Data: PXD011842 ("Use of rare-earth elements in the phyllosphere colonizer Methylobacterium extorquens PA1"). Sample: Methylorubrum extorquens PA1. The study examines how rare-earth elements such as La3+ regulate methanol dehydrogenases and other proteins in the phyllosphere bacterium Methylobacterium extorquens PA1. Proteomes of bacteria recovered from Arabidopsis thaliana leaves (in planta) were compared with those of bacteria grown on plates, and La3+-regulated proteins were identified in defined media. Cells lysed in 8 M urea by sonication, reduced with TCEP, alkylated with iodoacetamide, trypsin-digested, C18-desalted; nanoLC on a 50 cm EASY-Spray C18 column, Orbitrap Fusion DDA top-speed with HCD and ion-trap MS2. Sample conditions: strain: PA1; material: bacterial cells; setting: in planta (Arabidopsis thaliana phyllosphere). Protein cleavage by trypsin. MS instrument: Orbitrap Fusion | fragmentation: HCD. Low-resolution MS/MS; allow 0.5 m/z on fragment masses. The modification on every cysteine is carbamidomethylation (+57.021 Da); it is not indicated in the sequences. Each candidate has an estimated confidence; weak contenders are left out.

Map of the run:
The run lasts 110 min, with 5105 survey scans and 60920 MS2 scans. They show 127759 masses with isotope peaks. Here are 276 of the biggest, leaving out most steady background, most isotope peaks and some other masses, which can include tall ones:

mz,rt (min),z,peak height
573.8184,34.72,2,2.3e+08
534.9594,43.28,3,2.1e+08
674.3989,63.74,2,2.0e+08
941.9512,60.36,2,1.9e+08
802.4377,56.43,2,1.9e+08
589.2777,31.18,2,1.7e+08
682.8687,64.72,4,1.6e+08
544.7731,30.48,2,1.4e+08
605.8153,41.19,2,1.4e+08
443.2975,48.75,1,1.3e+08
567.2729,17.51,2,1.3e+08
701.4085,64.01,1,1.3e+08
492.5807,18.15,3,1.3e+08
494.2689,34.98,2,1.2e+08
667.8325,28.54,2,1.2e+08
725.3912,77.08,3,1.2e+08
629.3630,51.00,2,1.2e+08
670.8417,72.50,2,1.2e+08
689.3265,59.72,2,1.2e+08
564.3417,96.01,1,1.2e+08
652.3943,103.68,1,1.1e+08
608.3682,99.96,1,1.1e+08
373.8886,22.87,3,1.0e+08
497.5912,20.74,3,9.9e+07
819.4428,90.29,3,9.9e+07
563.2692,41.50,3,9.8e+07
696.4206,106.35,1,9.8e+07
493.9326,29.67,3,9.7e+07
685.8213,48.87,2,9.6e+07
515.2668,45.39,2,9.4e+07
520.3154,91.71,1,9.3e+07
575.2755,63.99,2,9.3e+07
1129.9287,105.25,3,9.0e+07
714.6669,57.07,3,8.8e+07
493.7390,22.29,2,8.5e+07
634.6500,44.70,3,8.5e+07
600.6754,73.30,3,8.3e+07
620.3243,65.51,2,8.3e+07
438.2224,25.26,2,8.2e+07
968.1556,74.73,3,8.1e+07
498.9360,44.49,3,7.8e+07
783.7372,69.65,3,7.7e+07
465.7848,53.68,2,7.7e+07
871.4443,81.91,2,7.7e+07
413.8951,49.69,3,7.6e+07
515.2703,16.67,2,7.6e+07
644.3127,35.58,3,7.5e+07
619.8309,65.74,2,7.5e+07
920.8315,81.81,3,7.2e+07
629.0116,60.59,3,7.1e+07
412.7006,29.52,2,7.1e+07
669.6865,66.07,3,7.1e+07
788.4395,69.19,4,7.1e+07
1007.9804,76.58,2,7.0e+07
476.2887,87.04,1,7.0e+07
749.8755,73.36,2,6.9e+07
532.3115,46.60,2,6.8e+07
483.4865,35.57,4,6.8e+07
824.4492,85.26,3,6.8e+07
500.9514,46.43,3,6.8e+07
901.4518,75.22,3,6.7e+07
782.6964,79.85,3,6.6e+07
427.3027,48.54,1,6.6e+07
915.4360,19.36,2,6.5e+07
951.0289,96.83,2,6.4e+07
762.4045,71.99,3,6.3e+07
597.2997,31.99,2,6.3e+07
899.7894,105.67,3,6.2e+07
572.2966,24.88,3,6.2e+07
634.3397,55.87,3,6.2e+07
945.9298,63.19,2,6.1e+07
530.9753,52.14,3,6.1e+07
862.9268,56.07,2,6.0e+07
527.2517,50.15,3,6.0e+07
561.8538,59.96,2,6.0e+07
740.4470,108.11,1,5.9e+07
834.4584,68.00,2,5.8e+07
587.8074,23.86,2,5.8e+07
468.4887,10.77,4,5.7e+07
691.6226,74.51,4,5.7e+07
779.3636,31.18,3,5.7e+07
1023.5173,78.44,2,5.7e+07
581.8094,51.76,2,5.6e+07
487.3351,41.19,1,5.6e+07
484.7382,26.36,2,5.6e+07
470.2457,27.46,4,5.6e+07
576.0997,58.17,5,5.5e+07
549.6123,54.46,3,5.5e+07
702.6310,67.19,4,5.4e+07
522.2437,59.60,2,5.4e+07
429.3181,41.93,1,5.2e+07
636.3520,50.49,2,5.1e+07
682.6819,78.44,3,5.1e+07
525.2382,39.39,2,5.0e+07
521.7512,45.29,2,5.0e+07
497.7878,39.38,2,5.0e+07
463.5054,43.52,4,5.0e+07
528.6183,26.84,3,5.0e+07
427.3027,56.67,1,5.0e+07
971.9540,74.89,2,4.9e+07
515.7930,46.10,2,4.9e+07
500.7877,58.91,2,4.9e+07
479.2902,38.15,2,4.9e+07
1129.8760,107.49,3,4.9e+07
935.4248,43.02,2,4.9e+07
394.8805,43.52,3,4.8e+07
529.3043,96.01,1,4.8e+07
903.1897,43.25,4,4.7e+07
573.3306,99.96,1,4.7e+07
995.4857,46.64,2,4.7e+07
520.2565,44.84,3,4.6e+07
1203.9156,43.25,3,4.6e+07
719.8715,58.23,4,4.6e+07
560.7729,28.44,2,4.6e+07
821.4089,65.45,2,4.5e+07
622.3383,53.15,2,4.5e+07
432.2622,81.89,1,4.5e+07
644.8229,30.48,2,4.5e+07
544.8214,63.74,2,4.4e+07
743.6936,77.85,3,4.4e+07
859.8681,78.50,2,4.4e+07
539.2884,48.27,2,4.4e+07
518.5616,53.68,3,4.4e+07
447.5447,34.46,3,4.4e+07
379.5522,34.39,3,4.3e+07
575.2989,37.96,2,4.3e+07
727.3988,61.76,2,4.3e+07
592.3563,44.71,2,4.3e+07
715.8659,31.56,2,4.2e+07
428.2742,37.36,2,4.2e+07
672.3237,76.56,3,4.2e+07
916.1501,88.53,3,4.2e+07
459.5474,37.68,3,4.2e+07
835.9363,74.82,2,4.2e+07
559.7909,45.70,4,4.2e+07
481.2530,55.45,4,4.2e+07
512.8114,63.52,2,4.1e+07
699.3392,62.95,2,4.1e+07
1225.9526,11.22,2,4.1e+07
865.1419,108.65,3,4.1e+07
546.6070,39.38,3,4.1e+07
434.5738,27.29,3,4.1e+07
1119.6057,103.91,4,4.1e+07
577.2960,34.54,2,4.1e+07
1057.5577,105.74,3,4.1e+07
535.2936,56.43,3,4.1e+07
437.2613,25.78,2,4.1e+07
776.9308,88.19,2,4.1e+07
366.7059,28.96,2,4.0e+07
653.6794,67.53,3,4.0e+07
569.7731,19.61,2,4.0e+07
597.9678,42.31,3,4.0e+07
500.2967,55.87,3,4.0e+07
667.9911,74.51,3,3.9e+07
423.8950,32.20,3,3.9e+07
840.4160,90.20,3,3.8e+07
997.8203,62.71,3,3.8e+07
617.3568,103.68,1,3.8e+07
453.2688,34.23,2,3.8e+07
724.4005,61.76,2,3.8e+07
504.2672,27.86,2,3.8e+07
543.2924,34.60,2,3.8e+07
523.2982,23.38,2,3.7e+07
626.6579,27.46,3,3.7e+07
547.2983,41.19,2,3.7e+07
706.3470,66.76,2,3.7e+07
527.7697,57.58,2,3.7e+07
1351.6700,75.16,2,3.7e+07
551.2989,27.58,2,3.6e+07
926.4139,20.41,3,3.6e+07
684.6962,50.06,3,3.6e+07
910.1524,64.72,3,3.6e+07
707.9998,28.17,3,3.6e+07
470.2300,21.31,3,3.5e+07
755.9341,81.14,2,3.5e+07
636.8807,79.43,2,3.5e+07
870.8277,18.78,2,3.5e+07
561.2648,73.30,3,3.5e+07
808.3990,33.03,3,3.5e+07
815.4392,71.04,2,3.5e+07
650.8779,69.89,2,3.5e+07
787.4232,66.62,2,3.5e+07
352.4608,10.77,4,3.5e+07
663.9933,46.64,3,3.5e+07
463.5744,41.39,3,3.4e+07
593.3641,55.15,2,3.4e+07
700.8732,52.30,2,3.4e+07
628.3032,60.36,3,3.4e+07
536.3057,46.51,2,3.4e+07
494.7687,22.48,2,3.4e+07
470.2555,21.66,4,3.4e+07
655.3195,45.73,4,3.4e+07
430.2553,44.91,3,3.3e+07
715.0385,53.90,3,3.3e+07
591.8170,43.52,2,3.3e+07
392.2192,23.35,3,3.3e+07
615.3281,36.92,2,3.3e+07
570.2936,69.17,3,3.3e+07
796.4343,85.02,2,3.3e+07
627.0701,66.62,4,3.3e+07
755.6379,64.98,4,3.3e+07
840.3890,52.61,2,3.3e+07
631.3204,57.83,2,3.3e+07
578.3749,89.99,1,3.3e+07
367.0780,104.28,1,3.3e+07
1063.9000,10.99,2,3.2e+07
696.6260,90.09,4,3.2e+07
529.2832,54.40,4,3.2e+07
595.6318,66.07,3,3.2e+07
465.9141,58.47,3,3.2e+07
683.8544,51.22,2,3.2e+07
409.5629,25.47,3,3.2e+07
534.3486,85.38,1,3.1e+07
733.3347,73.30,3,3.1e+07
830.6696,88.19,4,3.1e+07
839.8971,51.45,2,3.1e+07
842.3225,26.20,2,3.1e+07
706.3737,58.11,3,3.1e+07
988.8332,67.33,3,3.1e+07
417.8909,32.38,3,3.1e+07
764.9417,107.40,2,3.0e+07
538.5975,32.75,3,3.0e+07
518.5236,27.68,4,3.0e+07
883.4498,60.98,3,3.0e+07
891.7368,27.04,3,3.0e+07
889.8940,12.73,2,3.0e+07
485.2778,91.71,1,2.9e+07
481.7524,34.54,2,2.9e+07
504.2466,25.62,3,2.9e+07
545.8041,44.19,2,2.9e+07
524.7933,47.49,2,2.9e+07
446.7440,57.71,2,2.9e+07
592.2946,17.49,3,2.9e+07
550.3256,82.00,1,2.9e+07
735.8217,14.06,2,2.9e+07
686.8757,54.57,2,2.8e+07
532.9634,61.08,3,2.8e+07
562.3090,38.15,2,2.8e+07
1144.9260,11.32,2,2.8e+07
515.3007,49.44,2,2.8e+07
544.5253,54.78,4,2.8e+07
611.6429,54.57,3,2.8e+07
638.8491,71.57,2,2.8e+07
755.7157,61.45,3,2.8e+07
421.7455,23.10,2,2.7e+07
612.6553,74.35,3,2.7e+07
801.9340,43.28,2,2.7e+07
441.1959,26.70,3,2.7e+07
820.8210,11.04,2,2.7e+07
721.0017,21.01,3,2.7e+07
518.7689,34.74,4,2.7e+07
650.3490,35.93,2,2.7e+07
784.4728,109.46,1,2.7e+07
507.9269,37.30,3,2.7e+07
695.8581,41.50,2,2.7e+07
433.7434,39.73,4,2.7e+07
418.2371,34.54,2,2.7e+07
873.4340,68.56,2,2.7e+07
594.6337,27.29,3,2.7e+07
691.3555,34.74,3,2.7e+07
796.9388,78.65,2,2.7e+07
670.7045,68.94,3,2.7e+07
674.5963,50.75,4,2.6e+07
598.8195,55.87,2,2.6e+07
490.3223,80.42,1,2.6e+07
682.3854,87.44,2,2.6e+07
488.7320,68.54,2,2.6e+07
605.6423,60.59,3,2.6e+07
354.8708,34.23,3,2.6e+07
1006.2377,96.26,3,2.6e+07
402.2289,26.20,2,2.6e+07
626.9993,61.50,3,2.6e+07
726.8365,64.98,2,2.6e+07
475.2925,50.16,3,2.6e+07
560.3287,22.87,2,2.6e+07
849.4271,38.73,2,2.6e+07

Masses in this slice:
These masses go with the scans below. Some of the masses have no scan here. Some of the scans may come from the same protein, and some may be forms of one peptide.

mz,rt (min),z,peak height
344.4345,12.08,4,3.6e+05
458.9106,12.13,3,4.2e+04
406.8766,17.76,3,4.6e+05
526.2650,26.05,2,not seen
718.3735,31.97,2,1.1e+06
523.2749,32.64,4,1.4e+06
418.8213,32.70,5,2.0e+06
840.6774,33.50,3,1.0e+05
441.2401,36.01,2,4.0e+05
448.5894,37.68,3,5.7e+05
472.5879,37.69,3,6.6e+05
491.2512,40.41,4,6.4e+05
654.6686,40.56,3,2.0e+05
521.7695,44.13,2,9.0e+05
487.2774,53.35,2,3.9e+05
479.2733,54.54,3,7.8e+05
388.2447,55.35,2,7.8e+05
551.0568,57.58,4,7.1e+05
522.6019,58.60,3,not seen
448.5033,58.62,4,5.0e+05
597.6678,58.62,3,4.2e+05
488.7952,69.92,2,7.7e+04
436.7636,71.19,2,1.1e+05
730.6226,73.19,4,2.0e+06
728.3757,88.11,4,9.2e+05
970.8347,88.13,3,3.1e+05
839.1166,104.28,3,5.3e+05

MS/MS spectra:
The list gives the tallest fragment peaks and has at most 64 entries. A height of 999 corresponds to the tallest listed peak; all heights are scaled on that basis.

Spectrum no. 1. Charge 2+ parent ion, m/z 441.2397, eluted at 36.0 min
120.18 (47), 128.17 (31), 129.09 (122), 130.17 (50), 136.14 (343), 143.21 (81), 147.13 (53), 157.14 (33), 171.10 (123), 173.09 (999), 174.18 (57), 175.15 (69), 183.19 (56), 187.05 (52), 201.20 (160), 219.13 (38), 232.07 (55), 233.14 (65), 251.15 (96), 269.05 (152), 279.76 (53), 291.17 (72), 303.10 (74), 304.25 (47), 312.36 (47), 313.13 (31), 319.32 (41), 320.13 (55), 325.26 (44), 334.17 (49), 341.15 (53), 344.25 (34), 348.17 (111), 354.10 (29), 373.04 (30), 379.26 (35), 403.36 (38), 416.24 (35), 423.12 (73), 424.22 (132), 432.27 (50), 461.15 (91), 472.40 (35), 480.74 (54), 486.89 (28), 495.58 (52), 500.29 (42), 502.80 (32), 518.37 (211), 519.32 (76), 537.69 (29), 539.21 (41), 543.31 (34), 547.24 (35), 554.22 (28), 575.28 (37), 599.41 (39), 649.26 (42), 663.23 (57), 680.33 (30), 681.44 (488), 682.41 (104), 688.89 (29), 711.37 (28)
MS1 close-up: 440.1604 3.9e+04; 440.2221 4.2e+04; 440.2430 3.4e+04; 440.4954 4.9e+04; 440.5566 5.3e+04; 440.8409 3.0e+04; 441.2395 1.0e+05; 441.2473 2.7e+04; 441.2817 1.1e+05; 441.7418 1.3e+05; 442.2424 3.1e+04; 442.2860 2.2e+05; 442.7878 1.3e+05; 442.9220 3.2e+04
Explained peaks:
y1-H2O	129.09
immonium Y	136.14
y1	147.13
a2	173.09
b2-H2O	183.19
b2	201.20
y3	291.17
y4	348.17
y5	461.15
y6-H2O	500.29
y6	518.37
y6 isotope	519.32
y7	681.44
y7 isotope	682.41
First choice: SLYGLGGSK
Estimated confidence: strong
From: Keratin, type II cytoskeletal 6B (KRT6B, P04259, Homo sapiens) (or a close relative), a common contaminant

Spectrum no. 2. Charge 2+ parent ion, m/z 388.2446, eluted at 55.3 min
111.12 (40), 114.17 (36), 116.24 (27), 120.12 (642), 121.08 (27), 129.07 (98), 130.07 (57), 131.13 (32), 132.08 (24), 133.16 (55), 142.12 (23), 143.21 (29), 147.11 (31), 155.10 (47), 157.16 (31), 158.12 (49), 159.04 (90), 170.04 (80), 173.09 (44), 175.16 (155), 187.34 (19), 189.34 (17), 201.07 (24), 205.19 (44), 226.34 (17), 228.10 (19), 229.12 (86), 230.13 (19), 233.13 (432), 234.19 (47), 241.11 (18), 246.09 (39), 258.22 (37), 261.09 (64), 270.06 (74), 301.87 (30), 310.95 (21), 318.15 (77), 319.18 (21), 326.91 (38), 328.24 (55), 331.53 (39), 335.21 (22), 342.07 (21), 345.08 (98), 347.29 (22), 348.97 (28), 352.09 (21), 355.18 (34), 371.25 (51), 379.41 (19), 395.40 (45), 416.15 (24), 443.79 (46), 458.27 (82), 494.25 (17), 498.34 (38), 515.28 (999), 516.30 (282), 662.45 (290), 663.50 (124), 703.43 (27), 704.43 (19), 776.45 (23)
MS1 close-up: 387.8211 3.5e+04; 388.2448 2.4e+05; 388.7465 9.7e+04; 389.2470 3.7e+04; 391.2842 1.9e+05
Explained peaks:
immonium F	120.12
y1-H2O	157.16
y1-NH3	158.12
y1	175.16
y2-H2O	228.10
y2-NH3	229.12
a2	233.13
y2	246.09
b2	261.09
b3	318.15
y3-NH3	328.24
y3	345.08
y4	458.27
y5-NH3	498.34
y5	515.28
y5 isotope	516.30
y6	662.45
y6 isotope	663.50
First choice: LFGLVAR
Estimated confidence: very strong
From: PTS IIA-like nitrogen regulatory protein PtsN (ptsN, A0A1P8QU14, Methylorubrum extorquens)

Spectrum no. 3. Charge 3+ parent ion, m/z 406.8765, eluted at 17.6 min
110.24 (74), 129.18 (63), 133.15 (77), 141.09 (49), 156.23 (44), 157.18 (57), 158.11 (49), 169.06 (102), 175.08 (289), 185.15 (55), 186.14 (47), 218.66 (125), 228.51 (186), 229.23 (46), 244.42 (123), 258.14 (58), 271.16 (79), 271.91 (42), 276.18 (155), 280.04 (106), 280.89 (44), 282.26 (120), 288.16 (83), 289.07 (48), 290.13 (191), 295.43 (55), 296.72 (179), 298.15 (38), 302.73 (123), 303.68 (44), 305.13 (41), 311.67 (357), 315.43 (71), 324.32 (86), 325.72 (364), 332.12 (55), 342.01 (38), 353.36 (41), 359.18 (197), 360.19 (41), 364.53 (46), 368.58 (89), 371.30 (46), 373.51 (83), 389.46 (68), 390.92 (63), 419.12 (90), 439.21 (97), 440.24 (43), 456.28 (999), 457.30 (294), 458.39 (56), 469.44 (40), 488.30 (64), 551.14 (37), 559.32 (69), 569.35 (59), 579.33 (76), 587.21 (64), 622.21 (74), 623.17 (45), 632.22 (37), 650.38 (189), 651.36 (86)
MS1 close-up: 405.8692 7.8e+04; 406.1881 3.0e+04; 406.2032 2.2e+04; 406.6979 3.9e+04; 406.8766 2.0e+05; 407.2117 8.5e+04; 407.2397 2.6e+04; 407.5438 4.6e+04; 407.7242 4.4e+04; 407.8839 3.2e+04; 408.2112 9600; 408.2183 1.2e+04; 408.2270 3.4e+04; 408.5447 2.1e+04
Explained peaks:
y1	175.08
y2-NH3	271.16
y2	288.16
b5 2+	290.13
b6 2+	325.72
y3	359.18
y3 isotope	360.19
b4	419.12
y4-NH3	439.21
y4	456.28
y4 isotope	457.30
y5	569.35
b6-H2O	632.22
First choice: SGHHCALPALR
Estimated confidence: very strong
From: cysteine desulfurase (KEC54_06695, A0AAX3WM19, Methylorubrum extorquens)

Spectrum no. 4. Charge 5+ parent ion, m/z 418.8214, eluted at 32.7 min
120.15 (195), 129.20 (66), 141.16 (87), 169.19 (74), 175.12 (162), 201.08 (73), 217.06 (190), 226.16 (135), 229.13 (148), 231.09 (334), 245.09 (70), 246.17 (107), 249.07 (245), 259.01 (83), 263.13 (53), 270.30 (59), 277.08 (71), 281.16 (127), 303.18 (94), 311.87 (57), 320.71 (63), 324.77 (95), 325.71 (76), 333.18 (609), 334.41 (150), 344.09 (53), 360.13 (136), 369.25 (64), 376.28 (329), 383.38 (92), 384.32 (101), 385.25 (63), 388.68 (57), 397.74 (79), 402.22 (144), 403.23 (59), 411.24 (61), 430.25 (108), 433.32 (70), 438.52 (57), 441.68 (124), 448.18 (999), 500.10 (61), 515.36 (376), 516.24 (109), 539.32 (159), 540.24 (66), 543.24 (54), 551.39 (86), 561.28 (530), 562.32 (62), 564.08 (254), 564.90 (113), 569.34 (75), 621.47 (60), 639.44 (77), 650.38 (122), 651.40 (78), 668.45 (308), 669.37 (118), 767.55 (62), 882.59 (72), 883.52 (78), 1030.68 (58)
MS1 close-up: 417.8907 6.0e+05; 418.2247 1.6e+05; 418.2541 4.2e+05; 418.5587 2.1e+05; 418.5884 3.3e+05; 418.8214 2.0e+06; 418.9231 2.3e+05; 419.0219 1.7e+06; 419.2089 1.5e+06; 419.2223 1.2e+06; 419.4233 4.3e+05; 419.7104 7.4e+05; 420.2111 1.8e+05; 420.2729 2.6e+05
Explained peaks:
immonium F	120.15
y1-H2O	129.20
b2	201.08
y2	303.18
b8 2+	383.38
y3-H2O or y6 2+	384.32
y3	402.22
y7 2+	441.68
y8 2+	515.36
y4	539.32
y4 isotope	540.24
b6-H2O	551.39
y9 2+ or b17 3+	564.08
b6	569.34
b7-H2O or y5-H2O	650.38
y5	668.45
y5 isotope	669.37
y7	882.59
First choice: VTSHGSVPAGAPFDVEHVRK
Estimated confidence: very strong
From: cysteine desulfurase (KEC54_06695, A0AAX3WM19, Methylorubrum extorquens)

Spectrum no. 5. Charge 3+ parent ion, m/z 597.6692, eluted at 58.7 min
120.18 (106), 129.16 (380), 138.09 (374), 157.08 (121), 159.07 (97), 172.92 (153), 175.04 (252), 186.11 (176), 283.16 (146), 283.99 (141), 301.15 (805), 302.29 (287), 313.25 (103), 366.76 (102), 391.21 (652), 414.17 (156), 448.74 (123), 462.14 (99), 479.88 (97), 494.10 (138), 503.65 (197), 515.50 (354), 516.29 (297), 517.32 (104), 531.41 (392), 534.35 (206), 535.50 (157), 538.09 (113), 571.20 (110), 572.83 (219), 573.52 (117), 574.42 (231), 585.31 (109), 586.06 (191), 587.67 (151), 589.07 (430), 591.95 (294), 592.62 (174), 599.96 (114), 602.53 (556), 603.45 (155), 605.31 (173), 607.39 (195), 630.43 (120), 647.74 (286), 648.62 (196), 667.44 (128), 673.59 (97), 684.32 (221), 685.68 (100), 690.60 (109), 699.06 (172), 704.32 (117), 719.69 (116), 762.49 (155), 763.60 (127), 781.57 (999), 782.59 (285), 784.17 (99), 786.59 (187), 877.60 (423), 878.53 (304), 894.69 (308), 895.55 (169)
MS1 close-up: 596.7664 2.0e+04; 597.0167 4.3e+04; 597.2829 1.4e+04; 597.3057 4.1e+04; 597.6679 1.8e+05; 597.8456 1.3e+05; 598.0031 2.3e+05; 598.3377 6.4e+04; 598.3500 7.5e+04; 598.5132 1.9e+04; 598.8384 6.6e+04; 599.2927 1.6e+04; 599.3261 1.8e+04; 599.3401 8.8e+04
Explained peaks:
immonium F	120.18
a1	129.16
y1	175.04
y8 2+	503.65
b9 2+	515.50
b4	531.41
y4	534.35
b10 2+	572.83
p-H2O 3+	591.95
b5	602.53
b5 isotope	603.45
y6	762.49
b7	786.59
y7	877.60
y7 isotope	878.53
First choice: RFLNAPSKDDIVFLR
Estimated confidence: very strong
From: cysteine desulfurase (KEC54_06695, A0AAX3WM19, Methylorubrum extorquens)

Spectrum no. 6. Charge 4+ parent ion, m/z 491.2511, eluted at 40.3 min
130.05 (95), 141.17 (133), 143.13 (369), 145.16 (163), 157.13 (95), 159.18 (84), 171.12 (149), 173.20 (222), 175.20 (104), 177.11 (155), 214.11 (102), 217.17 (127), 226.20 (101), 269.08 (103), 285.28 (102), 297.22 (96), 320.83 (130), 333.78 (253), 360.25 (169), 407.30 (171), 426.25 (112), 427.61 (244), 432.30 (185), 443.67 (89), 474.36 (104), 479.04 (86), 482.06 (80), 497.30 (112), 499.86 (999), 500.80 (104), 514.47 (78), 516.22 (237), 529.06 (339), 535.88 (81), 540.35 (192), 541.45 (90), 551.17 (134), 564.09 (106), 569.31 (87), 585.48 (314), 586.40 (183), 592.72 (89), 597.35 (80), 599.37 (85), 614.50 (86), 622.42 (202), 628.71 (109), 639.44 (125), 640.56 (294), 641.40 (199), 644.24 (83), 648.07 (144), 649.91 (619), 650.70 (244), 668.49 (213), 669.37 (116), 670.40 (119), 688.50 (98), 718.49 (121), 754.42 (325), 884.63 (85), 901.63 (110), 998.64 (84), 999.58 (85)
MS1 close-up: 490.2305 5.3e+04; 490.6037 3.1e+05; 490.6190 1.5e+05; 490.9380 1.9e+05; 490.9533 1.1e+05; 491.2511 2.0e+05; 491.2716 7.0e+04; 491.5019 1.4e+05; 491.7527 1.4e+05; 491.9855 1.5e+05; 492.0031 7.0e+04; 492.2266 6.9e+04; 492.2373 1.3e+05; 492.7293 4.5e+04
Relative to scan 4, this peptide measures about 128.10 Da lighter. The peaks in common include that scan's b6. Moved by the same mass: that scan's y2 to 175.20 (y1 here), y5 to 540.35 (y4 here), y7 to 754.42 (y6 here).
Explained peaks:
y1-H2O	157.13
a2	173.20
y1	175.20
b6 2+	285.28
b4-H2O	407.30
b5	482.06
y8 2+	499.86
y4	540.35
y4 isotope	541.45
b6	569.31
y11 2+	599.37
y5-NH3	622.42
y5	639.44
y12 2+	648.07
b7	668.49
b7 isotope	669.37
y6	754.42
y7	901.63
y8	998.64
First choice: VTSHGSVPAGAPFDVEHVR
Estimated confidence: very strong
From: cysteine desulfurase (KEC54_06695, A0AAX3WM19, Methylorubrum extorquens)

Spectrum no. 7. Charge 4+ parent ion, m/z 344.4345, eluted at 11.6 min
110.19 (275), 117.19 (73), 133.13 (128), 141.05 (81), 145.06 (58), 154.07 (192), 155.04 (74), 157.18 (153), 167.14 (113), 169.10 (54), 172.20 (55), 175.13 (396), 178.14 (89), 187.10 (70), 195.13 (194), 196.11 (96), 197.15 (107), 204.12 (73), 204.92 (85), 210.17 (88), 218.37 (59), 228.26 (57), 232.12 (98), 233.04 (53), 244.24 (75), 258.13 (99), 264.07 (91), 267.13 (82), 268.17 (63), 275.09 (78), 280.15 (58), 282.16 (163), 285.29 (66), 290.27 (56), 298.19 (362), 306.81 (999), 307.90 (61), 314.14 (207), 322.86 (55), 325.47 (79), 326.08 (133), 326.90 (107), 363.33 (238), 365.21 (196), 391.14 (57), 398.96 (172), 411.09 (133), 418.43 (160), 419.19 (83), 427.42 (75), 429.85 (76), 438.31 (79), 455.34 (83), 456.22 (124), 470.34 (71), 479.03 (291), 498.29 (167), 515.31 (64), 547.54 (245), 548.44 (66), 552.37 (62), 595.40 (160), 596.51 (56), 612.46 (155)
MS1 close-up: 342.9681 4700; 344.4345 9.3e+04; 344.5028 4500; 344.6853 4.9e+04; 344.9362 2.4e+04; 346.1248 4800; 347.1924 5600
Relative to scan 3, this peptide measures about 156.10 Da heavier. Shared peaks include scan 3's y1. Shifted by that mass: scan 3's y3 to 515.31 (y4 here), y4 to 612.46 (y5 here).
Explained peaks:
immonium H	110.19
a2	117.19
b2	145.06
y1	175.13
b4 2+	210.17
b3-H2O	264.07
b3	282.16
y5 2+	306.81
y6 2+	363.33
y7 2+	398.96
y8 2+	479.03
y4	515.31
y9 2+	547.54
y5-NH3	595.40
y5-NH3 isotope	596.51
y5	612.46
First choice: SGHHCALPALRR
Estimated confidence: very strong
From: cysteine desulfurase (KEC54_06695, A0AAX3WM19, Methylorubrum extorquens)

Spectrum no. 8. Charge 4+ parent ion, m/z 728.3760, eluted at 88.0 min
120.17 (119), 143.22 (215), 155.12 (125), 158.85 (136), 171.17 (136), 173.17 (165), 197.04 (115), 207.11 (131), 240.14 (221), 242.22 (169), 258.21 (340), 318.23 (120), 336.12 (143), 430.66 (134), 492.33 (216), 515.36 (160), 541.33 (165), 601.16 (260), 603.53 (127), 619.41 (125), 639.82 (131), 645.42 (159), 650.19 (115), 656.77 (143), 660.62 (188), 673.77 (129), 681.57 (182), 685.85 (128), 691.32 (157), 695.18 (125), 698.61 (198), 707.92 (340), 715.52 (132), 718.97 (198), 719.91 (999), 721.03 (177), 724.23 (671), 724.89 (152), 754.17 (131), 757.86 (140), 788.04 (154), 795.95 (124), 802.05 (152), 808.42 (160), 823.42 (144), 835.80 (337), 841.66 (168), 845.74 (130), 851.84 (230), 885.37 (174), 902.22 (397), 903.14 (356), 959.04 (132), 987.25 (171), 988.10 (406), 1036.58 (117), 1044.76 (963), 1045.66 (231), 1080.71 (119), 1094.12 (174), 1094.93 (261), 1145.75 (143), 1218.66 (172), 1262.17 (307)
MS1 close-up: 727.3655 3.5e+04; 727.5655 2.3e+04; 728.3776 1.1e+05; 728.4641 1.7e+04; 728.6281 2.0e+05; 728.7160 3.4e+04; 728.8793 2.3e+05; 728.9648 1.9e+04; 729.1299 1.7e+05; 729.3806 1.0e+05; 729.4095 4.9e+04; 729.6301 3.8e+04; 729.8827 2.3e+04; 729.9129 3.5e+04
Explained peaks:
immonium F	120.17
y3 2+	173.17
b3-H2O	240.14
b3	258.21
y5	515.36
y7	715.52
b8	823.42
y24 3+	841.66
y16 2+	851.84
y25 3+	885.37
y17 2+	902.22
y19 2+	987.25
y20 2+	1044.76
y10	1080.71
y21 2+	1094.12
First choice: ASVMSFTVDGLTNEAVAHHLDSLGIAVR
Estimated confidence: very strong
From: cysteine desulfurase (KEC54_06695, A0AAX3WM19, Methylorubrum extorquens)

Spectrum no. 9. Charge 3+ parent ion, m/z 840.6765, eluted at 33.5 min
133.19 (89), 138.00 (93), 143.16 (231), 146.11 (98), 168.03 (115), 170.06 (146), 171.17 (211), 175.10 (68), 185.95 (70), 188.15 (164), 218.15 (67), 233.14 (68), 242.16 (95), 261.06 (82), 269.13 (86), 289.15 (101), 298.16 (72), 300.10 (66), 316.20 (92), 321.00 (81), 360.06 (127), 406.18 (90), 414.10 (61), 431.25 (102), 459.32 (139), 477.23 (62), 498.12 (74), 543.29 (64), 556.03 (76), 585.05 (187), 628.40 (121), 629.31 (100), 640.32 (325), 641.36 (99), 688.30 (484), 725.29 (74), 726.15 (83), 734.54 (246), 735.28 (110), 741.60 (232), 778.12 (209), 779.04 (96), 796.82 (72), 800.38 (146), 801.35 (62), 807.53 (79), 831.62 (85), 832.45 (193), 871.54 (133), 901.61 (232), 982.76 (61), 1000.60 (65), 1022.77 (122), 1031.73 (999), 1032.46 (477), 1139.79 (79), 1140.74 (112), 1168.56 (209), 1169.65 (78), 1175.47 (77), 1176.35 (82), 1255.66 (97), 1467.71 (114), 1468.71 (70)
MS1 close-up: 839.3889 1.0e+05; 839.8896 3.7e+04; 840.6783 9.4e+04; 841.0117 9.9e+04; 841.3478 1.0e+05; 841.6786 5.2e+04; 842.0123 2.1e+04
Explained peaks:
a2	143.16
b2	171.17
y1	175.10
b3	242.16
y5 2+	321.00
y3	406.18
a5	431.25
b5	459.32
y4	543.29
y10 2+	585.05
y11 2+	628.40
y5	640.32
y5 isotope	641.36
y18 3+	688.30
y13 2+	734.54
y19 3+	741.60
y14 2+	778.12
y6	800.38
y6 isotope	801.35
y7	871.54
y16 2+	901.61
y8	1000.60
y18 2+	1031.73
y10	1168.56
y10 isotope	1169.65
y21 2+	1175.47
y11	1255.66
y13	1467.71
y13 isotope	1468.71
First choice: AVAGCPYSCSPDSPAEACPHCAR
Estimated confidence: very strong
From: Mg-protoporphyrin IX chelatase (bchI, A0AAX3W8N2, Methylorubrum extorquens)

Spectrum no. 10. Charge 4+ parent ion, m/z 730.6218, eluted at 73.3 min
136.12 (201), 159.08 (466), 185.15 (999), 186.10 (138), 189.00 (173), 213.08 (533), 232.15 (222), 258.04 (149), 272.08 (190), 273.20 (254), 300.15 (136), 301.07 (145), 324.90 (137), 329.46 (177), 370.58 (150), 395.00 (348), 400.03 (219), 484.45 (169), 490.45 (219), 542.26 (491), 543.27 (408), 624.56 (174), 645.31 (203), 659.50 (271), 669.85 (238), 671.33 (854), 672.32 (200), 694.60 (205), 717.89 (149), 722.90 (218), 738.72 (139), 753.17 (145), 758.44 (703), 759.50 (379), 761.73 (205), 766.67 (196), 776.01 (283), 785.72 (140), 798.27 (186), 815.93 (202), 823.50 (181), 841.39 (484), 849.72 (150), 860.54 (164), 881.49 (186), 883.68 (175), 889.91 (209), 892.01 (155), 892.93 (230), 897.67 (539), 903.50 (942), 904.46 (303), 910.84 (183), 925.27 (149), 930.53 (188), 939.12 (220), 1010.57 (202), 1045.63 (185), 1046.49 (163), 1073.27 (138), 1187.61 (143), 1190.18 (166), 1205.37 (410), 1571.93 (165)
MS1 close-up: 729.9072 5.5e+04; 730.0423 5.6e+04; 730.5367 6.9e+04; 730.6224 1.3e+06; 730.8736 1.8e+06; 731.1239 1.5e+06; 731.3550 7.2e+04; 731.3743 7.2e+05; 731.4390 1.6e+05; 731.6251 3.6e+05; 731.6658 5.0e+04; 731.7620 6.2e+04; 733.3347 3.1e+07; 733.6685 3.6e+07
Explained peaks:
immonium Y	136.12
immonium W	159.08
a2	185.15
b2	213.08
y2	232.15
y3	395.00
y4	542.26
y5	671.33
y5 isotope	672.32
y6	758.44
y6 isotope	759.50
y14 2+	785.72
y23 3+ or y7-H2O	841.39
y15 2+	849.72
b16 2+	881.49
y24 3+	903.50
y8	930.53
y19-H2O 2+ or y9	1045.63
First choice: LVWLDNAATTHKPQSVIDATSEFYGR
Estimated confidence: very strong
From: cysteine desulfurase (KEC54_06695, A0AAX3WM19, Methylorubrum extorquens)

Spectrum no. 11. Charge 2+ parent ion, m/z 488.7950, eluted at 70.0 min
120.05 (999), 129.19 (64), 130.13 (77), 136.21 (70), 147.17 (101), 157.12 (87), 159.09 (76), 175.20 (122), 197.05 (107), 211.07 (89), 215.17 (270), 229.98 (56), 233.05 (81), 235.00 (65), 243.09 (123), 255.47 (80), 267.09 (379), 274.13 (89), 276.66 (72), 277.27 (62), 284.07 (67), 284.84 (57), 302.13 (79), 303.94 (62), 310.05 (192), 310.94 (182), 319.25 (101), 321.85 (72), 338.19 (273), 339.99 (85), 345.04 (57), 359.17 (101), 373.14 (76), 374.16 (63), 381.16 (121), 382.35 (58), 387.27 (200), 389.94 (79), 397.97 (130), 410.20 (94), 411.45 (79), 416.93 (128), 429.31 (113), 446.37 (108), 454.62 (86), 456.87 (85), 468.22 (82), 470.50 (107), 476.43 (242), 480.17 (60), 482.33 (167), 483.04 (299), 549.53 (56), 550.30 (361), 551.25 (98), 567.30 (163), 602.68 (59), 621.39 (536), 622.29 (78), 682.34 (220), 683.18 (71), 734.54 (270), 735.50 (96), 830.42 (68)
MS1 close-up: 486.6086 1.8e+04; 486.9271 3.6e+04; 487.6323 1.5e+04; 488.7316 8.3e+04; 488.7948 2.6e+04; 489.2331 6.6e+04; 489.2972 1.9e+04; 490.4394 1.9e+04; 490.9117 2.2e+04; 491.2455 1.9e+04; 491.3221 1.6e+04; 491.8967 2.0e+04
Explained peaks:
immonium Y	136.21
y1-H2O	157.12
y1	175.20
a2	215.17
b2	243.09
y2	274.13
b3-H2O	338.19
y3	387.27
y4	550.30
y4 isotope	551.25
y5	621.39
y5 isotope	622.29
y6	734.54
y6 isotope	735.50
First choice: ELLAYLVR
Estimated confidence: very strong
From: Bifunctional protein PutA (putA, A0AAX3WM46, Methylorubrum extorquens)

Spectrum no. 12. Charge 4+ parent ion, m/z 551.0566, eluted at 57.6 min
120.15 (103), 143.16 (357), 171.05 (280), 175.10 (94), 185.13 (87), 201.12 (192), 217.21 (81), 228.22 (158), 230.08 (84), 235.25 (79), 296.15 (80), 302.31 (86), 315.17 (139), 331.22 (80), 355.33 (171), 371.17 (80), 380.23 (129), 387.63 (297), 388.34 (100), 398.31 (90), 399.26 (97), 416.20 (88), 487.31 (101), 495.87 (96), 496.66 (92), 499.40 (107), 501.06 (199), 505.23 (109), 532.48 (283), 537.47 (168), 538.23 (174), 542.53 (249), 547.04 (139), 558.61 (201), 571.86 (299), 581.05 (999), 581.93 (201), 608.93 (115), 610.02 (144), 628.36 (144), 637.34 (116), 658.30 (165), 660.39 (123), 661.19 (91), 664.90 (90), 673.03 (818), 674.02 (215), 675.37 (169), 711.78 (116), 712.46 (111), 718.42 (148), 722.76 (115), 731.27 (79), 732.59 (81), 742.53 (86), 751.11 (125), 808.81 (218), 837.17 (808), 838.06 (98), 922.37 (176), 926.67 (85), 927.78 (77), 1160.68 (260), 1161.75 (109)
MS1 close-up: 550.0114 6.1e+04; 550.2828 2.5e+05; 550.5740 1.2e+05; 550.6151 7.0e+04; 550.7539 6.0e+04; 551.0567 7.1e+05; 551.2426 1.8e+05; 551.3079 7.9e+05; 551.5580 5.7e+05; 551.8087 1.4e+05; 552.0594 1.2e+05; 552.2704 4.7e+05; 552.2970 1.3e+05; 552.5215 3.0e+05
Explained peaks:
a2	143.16
b2	171.05
y1	175.10
a3	230.08
a4	331.22
b5-H2O	398.31
b5	416.20
y9 2+	532.48
y16 3+	558.61
y10 2+	581.05
y5	628.36
y11 2+	637.34
y12 2+	673.03
y13 2+	722.76
b16 2+	731.27
y14 2+	751.11
y15 2+	808.81
y16 2+	837.17
y18 2+	922.37
y8	926.67
y10	1160.68
y10 isotope	1161.75
First choice: LGSTGIGDGVAIPHGKLPQLDR
Estimated confidence: very strong
From: PTS IIA-like nitrogen regulatory protein PtsN (ptsN, A0A1P8QU14, Methylorubrum extorquens)

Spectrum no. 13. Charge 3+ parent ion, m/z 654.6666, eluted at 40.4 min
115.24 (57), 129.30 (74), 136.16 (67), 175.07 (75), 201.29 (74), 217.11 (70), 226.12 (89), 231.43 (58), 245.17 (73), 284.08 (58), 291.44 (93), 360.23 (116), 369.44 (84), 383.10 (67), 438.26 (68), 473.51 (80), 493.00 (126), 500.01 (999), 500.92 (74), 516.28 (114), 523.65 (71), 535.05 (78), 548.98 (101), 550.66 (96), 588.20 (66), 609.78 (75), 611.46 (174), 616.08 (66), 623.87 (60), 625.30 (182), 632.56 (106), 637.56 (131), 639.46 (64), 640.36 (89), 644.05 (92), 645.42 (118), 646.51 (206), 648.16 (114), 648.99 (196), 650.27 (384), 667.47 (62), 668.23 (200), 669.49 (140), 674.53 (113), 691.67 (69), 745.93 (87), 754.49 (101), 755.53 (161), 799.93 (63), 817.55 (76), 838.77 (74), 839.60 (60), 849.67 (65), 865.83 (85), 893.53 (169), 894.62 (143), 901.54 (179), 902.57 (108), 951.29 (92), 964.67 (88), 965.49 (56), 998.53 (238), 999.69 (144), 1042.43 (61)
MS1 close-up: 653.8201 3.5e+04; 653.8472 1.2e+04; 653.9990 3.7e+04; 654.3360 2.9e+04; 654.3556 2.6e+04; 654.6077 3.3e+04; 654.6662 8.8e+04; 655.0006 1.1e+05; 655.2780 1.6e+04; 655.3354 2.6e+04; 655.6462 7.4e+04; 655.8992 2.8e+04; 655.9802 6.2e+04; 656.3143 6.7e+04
The same neutral mass as scan 6, at another charge and at about the same time. Recurring here: scan 6's y1, y5, y6, y7, y8, y8 2+ and y12 2+.
Explained peaks:
y1	175.07
b2	201.29
b10-H2O 2+	438.26
y8 2+	500.01
y5	639.46
a7	640.36
y12 2+	648.16
p-H2O 3+	648.99
b7-H2O	650.27
y6	754.49
b10	893.53
y7	901.54
y7 isotope	902.57
b11	964.67
b11 isotope	965.49
y8	998.53
y8 isotope	999.69
First choice: VTSHGSVPAGAPFDVEHVR
Estimated confidence: very strong
From: cysteine desulfurase (KEC54_06695, A0AAX3WM19, Methylorubrum extorquens)

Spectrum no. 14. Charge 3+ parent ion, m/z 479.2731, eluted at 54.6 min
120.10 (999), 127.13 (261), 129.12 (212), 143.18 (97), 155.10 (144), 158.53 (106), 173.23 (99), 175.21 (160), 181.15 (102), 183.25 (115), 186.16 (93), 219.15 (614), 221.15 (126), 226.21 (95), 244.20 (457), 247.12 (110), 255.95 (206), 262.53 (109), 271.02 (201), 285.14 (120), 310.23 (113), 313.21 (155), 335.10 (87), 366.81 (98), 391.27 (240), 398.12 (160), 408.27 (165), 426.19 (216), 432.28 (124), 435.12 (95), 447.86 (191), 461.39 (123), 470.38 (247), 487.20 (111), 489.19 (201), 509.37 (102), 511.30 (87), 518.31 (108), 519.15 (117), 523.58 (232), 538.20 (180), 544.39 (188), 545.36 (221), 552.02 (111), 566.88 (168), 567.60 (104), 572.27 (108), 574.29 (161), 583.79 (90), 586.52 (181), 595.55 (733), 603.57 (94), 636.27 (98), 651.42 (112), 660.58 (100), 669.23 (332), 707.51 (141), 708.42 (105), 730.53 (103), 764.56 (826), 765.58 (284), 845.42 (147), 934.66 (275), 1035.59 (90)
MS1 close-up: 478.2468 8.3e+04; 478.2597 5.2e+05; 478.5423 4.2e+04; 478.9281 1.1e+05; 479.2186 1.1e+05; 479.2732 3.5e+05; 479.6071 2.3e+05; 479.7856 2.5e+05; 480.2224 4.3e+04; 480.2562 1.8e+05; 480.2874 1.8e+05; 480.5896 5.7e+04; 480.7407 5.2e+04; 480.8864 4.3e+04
Explained peaks:
immonium F	120.10
y1	175.21
a2	219.15
b2	247.12
y10 2+	518.31
y4	523.58
y11 2+	566.88
y12 2+	595.55
y13 2+	669.23
y6	707.51
y7	764.56
y7 isotope	765.58
y9	934.66
y10	1035.59
First choice: VFGPTGIGALYGKR
Estimated confidence: very strong
From: cysteine desulfurase (KEC54_06695, A0AAX3WM19, Methylorubrum extorquens)

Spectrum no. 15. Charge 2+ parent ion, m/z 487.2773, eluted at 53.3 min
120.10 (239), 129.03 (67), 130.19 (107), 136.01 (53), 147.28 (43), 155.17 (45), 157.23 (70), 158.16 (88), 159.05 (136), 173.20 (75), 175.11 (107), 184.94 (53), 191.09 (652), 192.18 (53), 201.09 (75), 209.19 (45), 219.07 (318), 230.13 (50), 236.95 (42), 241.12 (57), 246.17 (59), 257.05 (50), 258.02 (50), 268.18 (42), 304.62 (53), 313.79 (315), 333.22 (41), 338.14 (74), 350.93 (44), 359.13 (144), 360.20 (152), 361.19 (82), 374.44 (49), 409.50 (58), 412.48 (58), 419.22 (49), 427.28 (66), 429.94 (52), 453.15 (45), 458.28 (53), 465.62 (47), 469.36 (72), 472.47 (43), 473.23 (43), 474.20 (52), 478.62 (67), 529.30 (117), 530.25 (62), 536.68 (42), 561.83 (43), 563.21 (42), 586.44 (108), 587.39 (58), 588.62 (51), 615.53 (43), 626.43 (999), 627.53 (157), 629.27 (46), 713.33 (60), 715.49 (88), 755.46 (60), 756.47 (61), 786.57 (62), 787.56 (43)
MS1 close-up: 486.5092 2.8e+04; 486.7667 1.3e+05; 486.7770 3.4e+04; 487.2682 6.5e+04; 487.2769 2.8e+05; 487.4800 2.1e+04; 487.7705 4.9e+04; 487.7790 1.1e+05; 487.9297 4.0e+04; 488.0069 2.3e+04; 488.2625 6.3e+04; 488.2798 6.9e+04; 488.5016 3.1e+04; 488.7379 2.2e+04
Explained peaks:
immonium F	120.10
y1-NH3	158.16
y1	175.11
a2	191.09
b2-H2O	201.09
b2	219.07
y2	246.17
y6 2+	313.79
y3	359.13
a5	474.20
y5	529.30
y6	626.43
y6 isotope	627.53
y7	755.46
First choice: AFEPGLLAR
Estimated confidence: very strong
From: Mg-protoporphyrin IX chelatase (bchI, A0AAX3W8N2, Methylorubrum extorquens)

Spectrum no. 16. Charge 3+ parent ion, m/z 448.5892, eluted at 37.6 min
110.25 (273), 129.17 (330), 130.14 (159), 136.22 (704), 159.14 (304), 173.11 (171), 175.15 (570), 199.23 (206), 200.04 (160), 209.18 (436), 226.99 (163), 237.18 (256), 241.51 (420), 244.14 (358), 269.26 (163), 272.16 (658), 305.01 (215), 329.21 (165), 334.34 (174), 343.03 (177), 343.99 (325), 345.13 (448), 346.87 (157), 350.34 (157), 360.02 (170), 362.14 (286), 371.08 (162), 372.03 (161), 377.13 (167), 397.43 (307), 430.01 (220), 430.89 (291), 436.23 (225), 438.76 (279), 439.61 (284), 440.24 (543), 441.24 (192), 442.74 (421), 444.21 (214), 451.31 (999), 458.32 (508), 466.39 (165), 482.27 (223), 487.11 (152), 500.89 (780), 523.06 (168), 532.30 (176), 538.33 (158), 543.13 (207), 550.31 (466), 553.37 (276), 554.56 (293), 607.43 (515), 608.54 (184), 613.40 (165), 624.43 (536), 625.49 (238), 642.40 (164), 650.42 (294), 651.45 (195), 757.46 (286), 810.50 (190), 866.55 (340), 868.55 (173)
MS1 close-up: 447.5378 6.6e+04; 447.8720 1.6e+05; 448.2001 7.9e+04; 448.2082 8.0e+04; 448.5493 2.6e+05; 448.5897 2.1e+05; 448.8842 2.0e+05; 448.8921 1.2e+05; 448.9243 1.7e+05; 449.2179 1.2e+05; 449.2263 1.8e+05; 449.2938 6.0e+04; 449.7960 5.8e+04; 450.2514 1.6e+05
Explained peaks:
y1	175.15
a2	209.18
b2	237.18
y3	345.13
b3	350.34
p-H2O 3+	442.74
y4	482.27
y5	553.37
y10 2+	554.56
b5	607.43
b5 isotope	608.54
y6	624.43
y6 isotope	625.49
y8	866.55
First choice: HVLQELAAHAVR
Estimated confidence: very strong
From: PTS IIA-like nitrogen regulatory protein PtsN (ptsN, A0A1P8QU14, Methylorubrum extorquens)

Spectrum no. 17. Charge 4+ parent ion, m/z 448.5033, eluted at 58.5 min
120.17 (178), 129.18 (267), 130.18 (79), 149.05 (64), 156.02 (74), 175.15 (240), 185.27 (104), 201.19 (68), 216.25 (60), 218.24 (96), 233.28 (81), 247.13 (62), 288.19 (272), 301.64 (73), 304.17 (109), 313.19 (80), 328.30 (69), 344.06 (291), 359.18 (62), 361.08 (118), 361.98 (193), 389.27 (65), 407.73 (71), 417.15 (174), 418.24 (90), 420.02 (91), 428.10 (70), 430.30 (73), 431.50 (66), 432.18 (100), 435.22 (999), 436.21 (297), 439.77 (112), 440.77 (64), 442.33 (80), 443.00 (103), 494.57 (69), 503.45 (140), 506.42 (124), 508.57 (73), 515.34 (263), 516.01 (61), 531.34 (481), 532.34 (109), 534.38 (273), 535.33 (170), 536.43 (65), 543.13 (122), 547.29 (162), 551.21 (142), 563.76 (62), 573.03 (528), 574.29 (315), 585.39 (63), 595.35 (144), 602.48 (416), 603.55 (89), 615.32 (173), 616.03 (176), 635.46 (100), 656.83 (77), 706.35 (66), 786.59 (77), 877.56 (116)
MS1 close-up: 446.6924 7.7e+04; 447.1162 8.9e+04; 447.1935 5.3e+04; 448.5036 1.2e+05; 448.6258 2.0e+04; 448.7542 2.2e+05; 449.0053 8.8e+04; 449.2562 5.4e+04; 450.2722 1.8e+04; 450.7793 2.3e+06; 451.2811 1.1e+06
The same neutral mass as scan 5, at another charge and at about the same time. Recurring here: that scan's b5, b7, b9 2+, b10 2+, y1, y4, y7 and y8 2+.
Explained peaks:
immonium F	120.17
a1	129.18
y1	175.15
y3 2+	218.24
y2	288.19
b5 2+	301.64
b2	304.17
a3	389.27
y7-H2O 2+	430.30
y3	435.22
y3 isotope	436.21
y8 2+	503.45
b9-H2O 2+	506.42
b9 2+	515.34
b4	531.34
b4 isotope	532.34
y4	534.38
y9 2+	547.29
b10 2+	573.03
b5-NH3	585.39
y10 2+	595.35
b5	602.48
b5 isotope	603.55
b7	786.59
y7	877.56
First choice: RFLNAPSKDDIVFLR
Estimated confidence: very strong
From: cysteine desulfurase (KEC54_06695, A0AAX3WM19, Methylorubrum extorquens)

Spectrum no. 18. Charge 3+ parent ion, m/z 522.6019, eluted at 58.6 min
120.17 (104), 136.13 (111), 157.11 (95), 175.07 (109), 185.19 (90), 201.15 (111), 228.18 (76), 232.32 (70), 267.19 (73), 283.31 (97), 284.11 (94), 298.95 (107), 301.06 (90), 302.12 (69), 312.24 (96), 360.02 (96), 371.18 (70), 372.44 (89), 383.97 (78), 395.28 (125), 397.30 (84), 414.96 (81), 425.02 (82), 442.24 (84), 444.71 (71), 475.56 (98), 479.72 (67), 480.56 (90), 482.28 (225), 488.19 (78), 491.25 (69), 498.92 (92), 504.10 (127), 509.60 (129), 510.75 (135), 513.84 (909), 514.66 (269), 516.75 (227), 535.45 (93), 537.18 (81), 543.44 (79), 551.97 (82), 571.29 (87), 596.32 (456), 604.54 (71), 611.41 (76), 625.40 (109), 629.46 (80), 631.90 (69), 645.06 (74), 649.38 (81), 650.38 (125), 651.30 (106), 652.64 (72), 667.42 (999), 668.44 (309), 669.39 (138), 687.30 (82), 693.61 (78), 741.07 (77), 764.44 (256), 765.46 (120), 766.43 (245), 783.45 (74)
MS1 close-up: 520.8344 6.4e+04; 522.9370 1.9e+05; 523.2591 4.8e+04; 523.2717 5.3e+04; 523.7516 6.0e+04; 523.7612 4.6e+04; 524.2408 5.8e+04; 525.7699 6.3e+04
Explained peaks:
immonium Y	136.13
y1-H2O	157.11
y1	175.07
b4-H2O	371.18
y7 2+	383.97
y3	395.28
b5-H2O	442.24
y4	482.28
p-H2O 3+	516.75
y5	596.32
y12-H2O 2+	645.06
y6-H2O	649.38
y6	667.42
y6 isotope	668.44
y7	766.43
b8-NH3	783.45
First choice: GTTEAINLVANSYGR
Estimated confidence: very strong
From: cysteine desulfurase (KEC54_06695, A0AAX3WM19, Methylorubrum extorquens)

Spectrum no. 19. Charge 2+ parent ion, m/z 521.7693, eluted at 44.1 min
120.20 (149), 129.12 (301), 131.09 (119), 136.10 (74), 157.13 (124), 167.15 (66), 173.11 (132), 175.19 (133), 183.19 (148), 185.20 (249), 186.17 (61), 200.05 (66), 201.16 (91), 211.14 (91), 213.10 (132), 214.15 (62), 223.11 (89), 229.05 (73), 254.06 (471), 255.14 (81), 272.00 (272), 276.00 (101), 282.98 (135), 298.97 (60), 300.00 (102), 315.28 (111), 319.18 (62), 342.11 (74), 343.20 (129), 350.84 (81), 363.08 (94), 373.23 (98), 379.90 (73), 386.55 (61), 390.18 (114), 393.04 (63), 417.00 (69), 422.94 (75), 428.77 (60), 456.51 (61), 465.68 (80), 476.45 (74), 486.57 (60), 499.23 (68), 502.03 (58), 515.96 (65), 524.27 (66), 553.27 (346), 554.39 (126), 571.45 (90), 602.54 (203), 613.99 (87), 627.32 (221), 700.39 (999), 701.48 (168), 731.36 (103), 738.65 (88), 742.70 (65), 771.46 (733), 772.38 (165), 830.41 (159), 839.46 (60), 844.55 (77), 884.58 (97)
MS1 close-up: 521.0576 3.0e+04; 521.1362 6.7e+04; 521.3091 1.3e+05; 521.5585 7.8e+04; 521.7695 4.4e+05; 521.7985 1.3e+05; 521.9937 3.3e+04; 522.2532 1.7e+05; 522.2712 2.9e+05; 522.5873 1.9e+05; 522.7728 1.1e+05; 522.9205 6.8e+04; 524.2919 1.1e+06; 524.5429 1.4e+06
Explained peaks:
immonium F	120.20
a2	131.09
immonium Y	136.10
y1-H2O	157.13
y1	175.19
b3-H2O	254.06
b4	343.20
y5 2+	350.84
y3-NH3	373.23
y3	390.18
y4	553.27
y4 isotope	554.39
y5	700.39
y5 isotope	701.48
y6	771.46
y6 isotope	772.38
y7	884.58
First choice: ASLAFYNTR
Estimated confidence: very strong
From: cysteine desulfurase (KEC54_06695, A0AAX3WM19, Methylorubrum extorquens)

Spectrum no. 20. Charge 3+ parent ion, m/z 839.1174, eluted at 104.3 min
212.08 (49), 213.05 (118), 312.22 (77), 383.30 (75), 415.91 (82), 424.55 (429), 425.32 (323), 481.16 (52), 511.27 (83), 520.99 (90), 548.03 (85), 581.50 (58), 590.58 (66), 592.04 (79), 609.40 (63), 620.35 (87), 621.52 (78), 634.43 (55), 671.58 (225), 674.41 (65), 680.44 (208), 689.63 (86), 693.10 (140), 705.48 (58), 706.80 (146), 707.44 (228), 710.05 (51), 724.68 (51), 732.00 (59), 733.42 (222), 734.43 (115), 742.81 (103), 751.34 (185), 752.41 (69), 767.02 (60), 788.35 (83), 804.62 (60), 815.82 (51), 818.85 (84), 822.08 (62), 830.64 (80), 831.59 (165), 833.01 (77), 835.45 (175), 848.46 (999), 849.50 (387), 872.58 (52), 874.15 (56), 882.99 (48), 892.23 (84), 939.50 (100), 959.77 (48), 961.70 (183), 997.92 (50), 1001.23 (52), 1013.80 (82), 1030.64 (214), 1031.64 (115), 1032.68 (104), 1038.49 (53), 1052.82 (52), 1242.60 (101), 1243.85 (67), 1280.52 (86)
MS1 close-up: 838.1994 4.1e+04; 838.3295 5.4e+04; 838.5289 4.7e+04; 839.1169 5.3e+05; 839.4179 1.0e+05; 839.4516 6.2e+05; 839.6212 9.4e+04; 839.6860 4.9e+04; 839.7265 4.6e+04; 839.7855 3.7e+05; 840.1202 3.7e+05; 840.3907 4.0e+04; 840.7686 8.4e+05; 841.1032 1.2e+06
Explained peaks:
b7 2+ or y8-H2O 2+	415.91
y5-NH3	620.35
b5	634.43
b12 2+	671.58
a6	705.48
b13 2+	706.80
b6 or y7-H2O	733.42
b14 2+	742.81
y7	751.34
y7 isotope	752.41
y8-NH3	831.59
y8	848.46
y8 isotope	849.50
b17-H2O 2+	874.15
y18 2+	892.23
y9	961.70
b9	1030.64
b9 isotope	1031.64
b11	1242.60
First choice: LPEFFVPSLPDVAAAIPGGPDLHR
Estimated confidence: strong
From: a variant or close relative of cysteine desulfurase (KEC54_06695, A0AAX3WM19, Methylorubrum extorquens)

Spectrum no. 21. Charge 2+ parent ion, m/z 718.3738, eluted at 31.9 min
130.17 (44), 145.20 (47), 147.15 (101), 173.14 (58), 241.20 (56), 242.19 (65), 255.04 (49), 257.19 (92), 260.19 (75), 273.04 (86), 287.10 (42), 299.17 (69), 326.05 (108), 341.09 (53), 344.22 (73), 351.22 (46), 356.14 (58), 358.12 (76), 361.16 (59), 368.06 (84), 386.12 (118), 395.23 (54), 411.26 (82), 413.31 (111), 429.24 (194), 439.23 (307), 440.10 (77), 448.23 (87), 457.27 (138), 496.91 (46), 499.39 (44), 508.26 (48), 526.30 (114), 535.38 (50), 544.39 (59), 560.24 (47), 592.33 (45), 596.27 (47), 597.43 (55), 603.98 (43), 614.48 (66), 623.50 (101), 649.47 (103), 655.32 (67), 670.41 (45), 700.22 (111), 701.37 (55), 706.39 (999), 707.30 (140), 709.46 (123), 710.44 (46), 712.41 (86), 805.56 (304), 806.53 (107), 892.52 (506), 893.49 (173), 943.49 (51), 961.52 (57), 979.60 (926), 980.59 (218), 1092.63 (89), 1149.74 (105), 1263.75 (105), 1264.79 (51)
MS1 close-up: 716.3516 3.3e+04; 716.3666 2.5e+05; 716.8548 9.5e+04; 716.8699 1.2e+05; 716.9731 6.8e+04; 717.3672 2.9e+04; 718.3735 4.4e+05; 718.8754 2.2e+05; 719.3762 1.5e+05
Explained peaks:
y1-NH3	130.17
a2	145.20
y1	147.15
b2	173.14
y2-H2O	242.19
y2	260.19
b4	287.10
b5-H2O	326.05
y3	361.16
a6	429.24
b6-H2O	439.23
b6-H2O isotope	440.10
y4	448.23
b6	457.27
b7-H2O	526.30
y5	535.38
b7	544.39
y6	592.33
y14 2+	603.98
y15-H2O 2+	623.50
y7	649.47
y8	706.39
y8 isotope	707.30
p-H2O 2+	709.46
b9-H2O	712.41
y9	805.56
y9 isotope	806.53
y10	892.52
y10 isotope	893.49
y11-H2O	961.52
y11	979.60
y11 isotope	980.59
y12	1092.63
y13	1149.74
y15	1263.75
y15 isotope	1264.79
First choice: ATGGGLSSVGGGSSTIK
Estimated confidence: very strong
From: Keratin, type II cytoskeletal 6B (KRT6B, P04259, Homo sapiens) (or a close relative), a common contaminant

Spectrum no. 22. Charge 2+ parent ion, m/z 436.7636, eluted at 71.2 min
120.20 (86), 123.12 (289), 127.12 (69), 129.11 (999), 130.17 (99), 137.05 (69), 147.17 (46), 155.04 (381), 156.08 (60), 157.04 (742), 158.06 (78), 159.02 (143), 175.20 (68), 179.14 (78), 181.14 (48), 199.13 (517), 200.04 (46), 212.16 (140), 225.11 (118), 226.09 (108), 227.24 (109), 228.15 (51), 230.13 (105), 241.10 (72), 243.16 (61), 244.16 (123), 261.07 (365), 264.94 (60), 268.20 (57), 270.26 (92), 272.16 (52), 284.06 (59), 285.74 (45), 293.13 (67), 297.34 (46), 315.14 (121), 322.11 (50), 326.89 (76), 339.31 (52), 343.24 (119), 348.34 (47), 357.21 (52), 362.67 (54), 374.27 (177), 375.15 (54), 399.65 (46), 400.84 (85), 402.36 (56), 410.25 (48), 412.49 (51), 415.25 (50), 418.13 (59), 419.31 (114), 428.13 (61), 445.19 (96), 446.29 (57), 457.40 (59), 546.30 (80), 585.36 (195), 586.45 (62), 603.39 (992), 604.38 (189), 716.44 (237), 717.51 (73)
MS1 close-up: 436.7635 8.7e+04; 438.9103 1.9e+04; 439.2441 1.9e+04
Explained peaks:
a1	129.11
y1	147.17
b1	157.04
y2-H2O	243.16
y2-NH3	244.16
y2	261.07
b2	270.26
y3-NH3	357.21
y3	374.27
y3 isotope	375.15
b4-H2O	410.25
y4	445.19
y5	546.30
y6-H2O	585.36
y6	603.39
y6 isotope	604.38
y7	716.44
y7 isotope	717.51
First choice: [Carbamyl]-LIGTALNK
Estimated confidence: strong
From: cysteine desulfurase (KEC54_06695, A0AAX3WM19, Methylorubrum extorquens)

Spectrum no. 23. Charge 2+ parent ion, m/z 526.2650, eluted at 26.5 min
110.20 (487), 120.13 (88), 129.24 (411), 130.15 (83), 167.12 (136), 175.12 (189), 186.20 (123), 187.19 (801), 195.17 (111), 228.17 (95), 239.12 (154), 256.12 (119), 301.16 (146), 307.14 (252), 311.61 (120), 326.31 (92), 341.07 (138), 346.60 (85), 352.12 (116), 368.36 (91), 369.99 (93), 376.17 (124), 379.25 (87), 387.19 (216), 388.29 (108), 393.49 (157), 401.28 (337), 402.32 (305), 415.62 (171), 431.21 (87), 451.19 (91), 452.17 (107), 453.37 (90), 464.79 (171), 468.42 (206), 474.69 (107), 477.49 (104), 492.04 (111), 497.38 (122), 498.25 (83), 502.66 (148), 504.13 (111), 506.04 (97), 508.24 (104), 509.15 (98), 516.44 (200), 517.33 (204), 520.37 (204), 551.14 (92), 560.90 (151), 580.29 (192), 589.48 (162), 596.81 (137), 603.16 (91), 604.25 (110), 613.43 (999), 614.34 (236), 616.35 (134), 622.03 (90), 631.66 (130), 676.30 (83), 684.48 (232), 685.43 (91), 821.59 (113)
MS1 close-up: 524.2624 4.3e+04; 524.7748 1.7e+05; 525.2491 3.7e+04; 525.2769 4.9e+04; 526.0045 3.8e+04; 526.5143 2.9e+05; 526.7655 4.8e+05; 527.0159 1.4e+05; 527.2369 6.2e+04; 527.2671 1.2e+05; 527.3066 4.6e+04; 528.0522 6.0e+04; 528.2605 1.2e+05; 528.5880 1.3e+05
Explained peaks: no ion series assigned
First choice: unidentified

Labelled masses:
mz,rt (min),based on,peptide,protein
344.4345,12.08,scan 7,SGHHCALPALRR,cysteine desulfurase (A0AAX3WM19)
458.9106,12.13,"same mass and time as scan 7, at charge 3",SGHHCALPALRR,cysteine desulfurase (A0AAX3WM19)
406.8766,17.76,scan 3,SGHHCALPALR,cysteine desulfurase (A0AAX3WM19)
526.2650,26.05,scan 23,not assigned,-
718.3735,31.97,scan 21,ATGGGLSSVGGGSSTIK,"KRT6B of Homo sapiens (or a close relative), a contaminant"
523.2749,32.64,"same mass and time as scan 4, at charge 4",VTSHGSVPAGAPFDVEHVRK,cysteine desulfurase (A0AAX3WM19)
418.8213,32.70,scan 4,VTSHGSVPAGAPFDVEHVRK,cysteine desulfurase (A0AAX3WM19)
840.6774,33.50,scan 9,AVAGCPYSCSPDSPAEACPHCAR,bchI
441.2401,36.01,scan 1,SLYGLGGSK,"KRT6B of Homo sapiens (or a close relative), a contaminant"
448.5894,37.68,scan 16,HVLQELAAHAVR,ptsN
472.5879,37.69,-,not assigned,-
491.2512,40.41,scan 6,VTSHGSVPAGAPFDVEHVR,cysteine desulfurase (A0AAX3WM19)
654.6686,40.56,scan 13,VTSHGSVPAGAPFDVEHVR,cysteine desulfurase (A0AAX3WM19)
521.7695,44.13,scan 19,ASLAFYNTR,cysteine desulfurase (A0AAX3WM19)
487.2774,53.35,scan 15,AFEPGLLAR,bchI
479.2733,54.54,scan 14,VFGPTGIGALYGKR,cysteine desulfurase (A0AAX3WM19)
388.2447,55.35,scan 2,LFGLVAR,ptsN
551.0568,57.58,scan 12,LGSTGIGDGVAIPHGKLPQLDR,ptsN
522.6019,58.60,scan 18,GTTEAINLVANSYGR,cysteine desulfurase (A0AAX3WM19)
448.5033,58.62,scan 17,RFLNAPSKDDIVFLR,cysteine desulfurase (A0AAX3WM19)
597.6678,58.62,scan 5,RFLNAPSKDDIVFLR,cysteine desulfurase (A0AAX3WM19)
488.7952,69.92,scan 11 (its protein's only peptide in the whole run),ELLAYLVR,putA (rests on one peptide)
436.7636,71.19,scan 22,[Carbamyl]-LIGTALNK,cysteine desulfurase (A0AAX3WM19)
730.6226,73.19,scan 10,LVWLDNAATTHKPQSVIDATSEFYGR,cysteine desulfurase (A0AAX3WM19)
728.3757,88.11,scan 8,ASVMSFTVDGLTNEAVAHHLDSLGIAVR,cysteine desulfurase (A0AAX3WM19)
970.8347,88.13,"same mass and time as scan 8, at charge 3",ASVMSFTVDGLTNEAVAHHLDSLGIAVR,cysteine desulfurase (A0AAX3WM19)
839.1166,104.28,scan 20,LPEFFVPSLPDVAAAIPGGPDLHR,a variant or close relative of cysteine desulfurase (A0AAX3WM19)

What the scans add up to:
- Scans 1 and 21: 2 peptides of Keratin, type II cytoskeletal 6B (KRT6B, P04259, Homo sapiens), a common contaminant. These scans cover residues 60-68 and 534-550 of its 564 residues.
- Scans 2, 12 and 16: 3 peptides of PTS IIA-like nitrogen regulatory protein PtsN (ptsN, A0A1P8QU14, Methylorubrum extorquens). These scans cover residues 23-34 and 54-82 of its 155 residues.
- Scans 3, 4, 5, 6, 7, 8, 10, 13, 14, 17, 18, 19, 20 and 22: 12 peptides of cysteine desulfurase (KEC54_06695, A0AAX3WM19, Methylorubrum extorquens) or of its close relatives.
- Scans 9 and 15: 2 peptides of Mg-protoporphyrin IX chelatase (bchI, A0AAX3W8N2, Methylorubrum extorquens). These scans cover residues 57-79 and 119-127 of its 337 residues.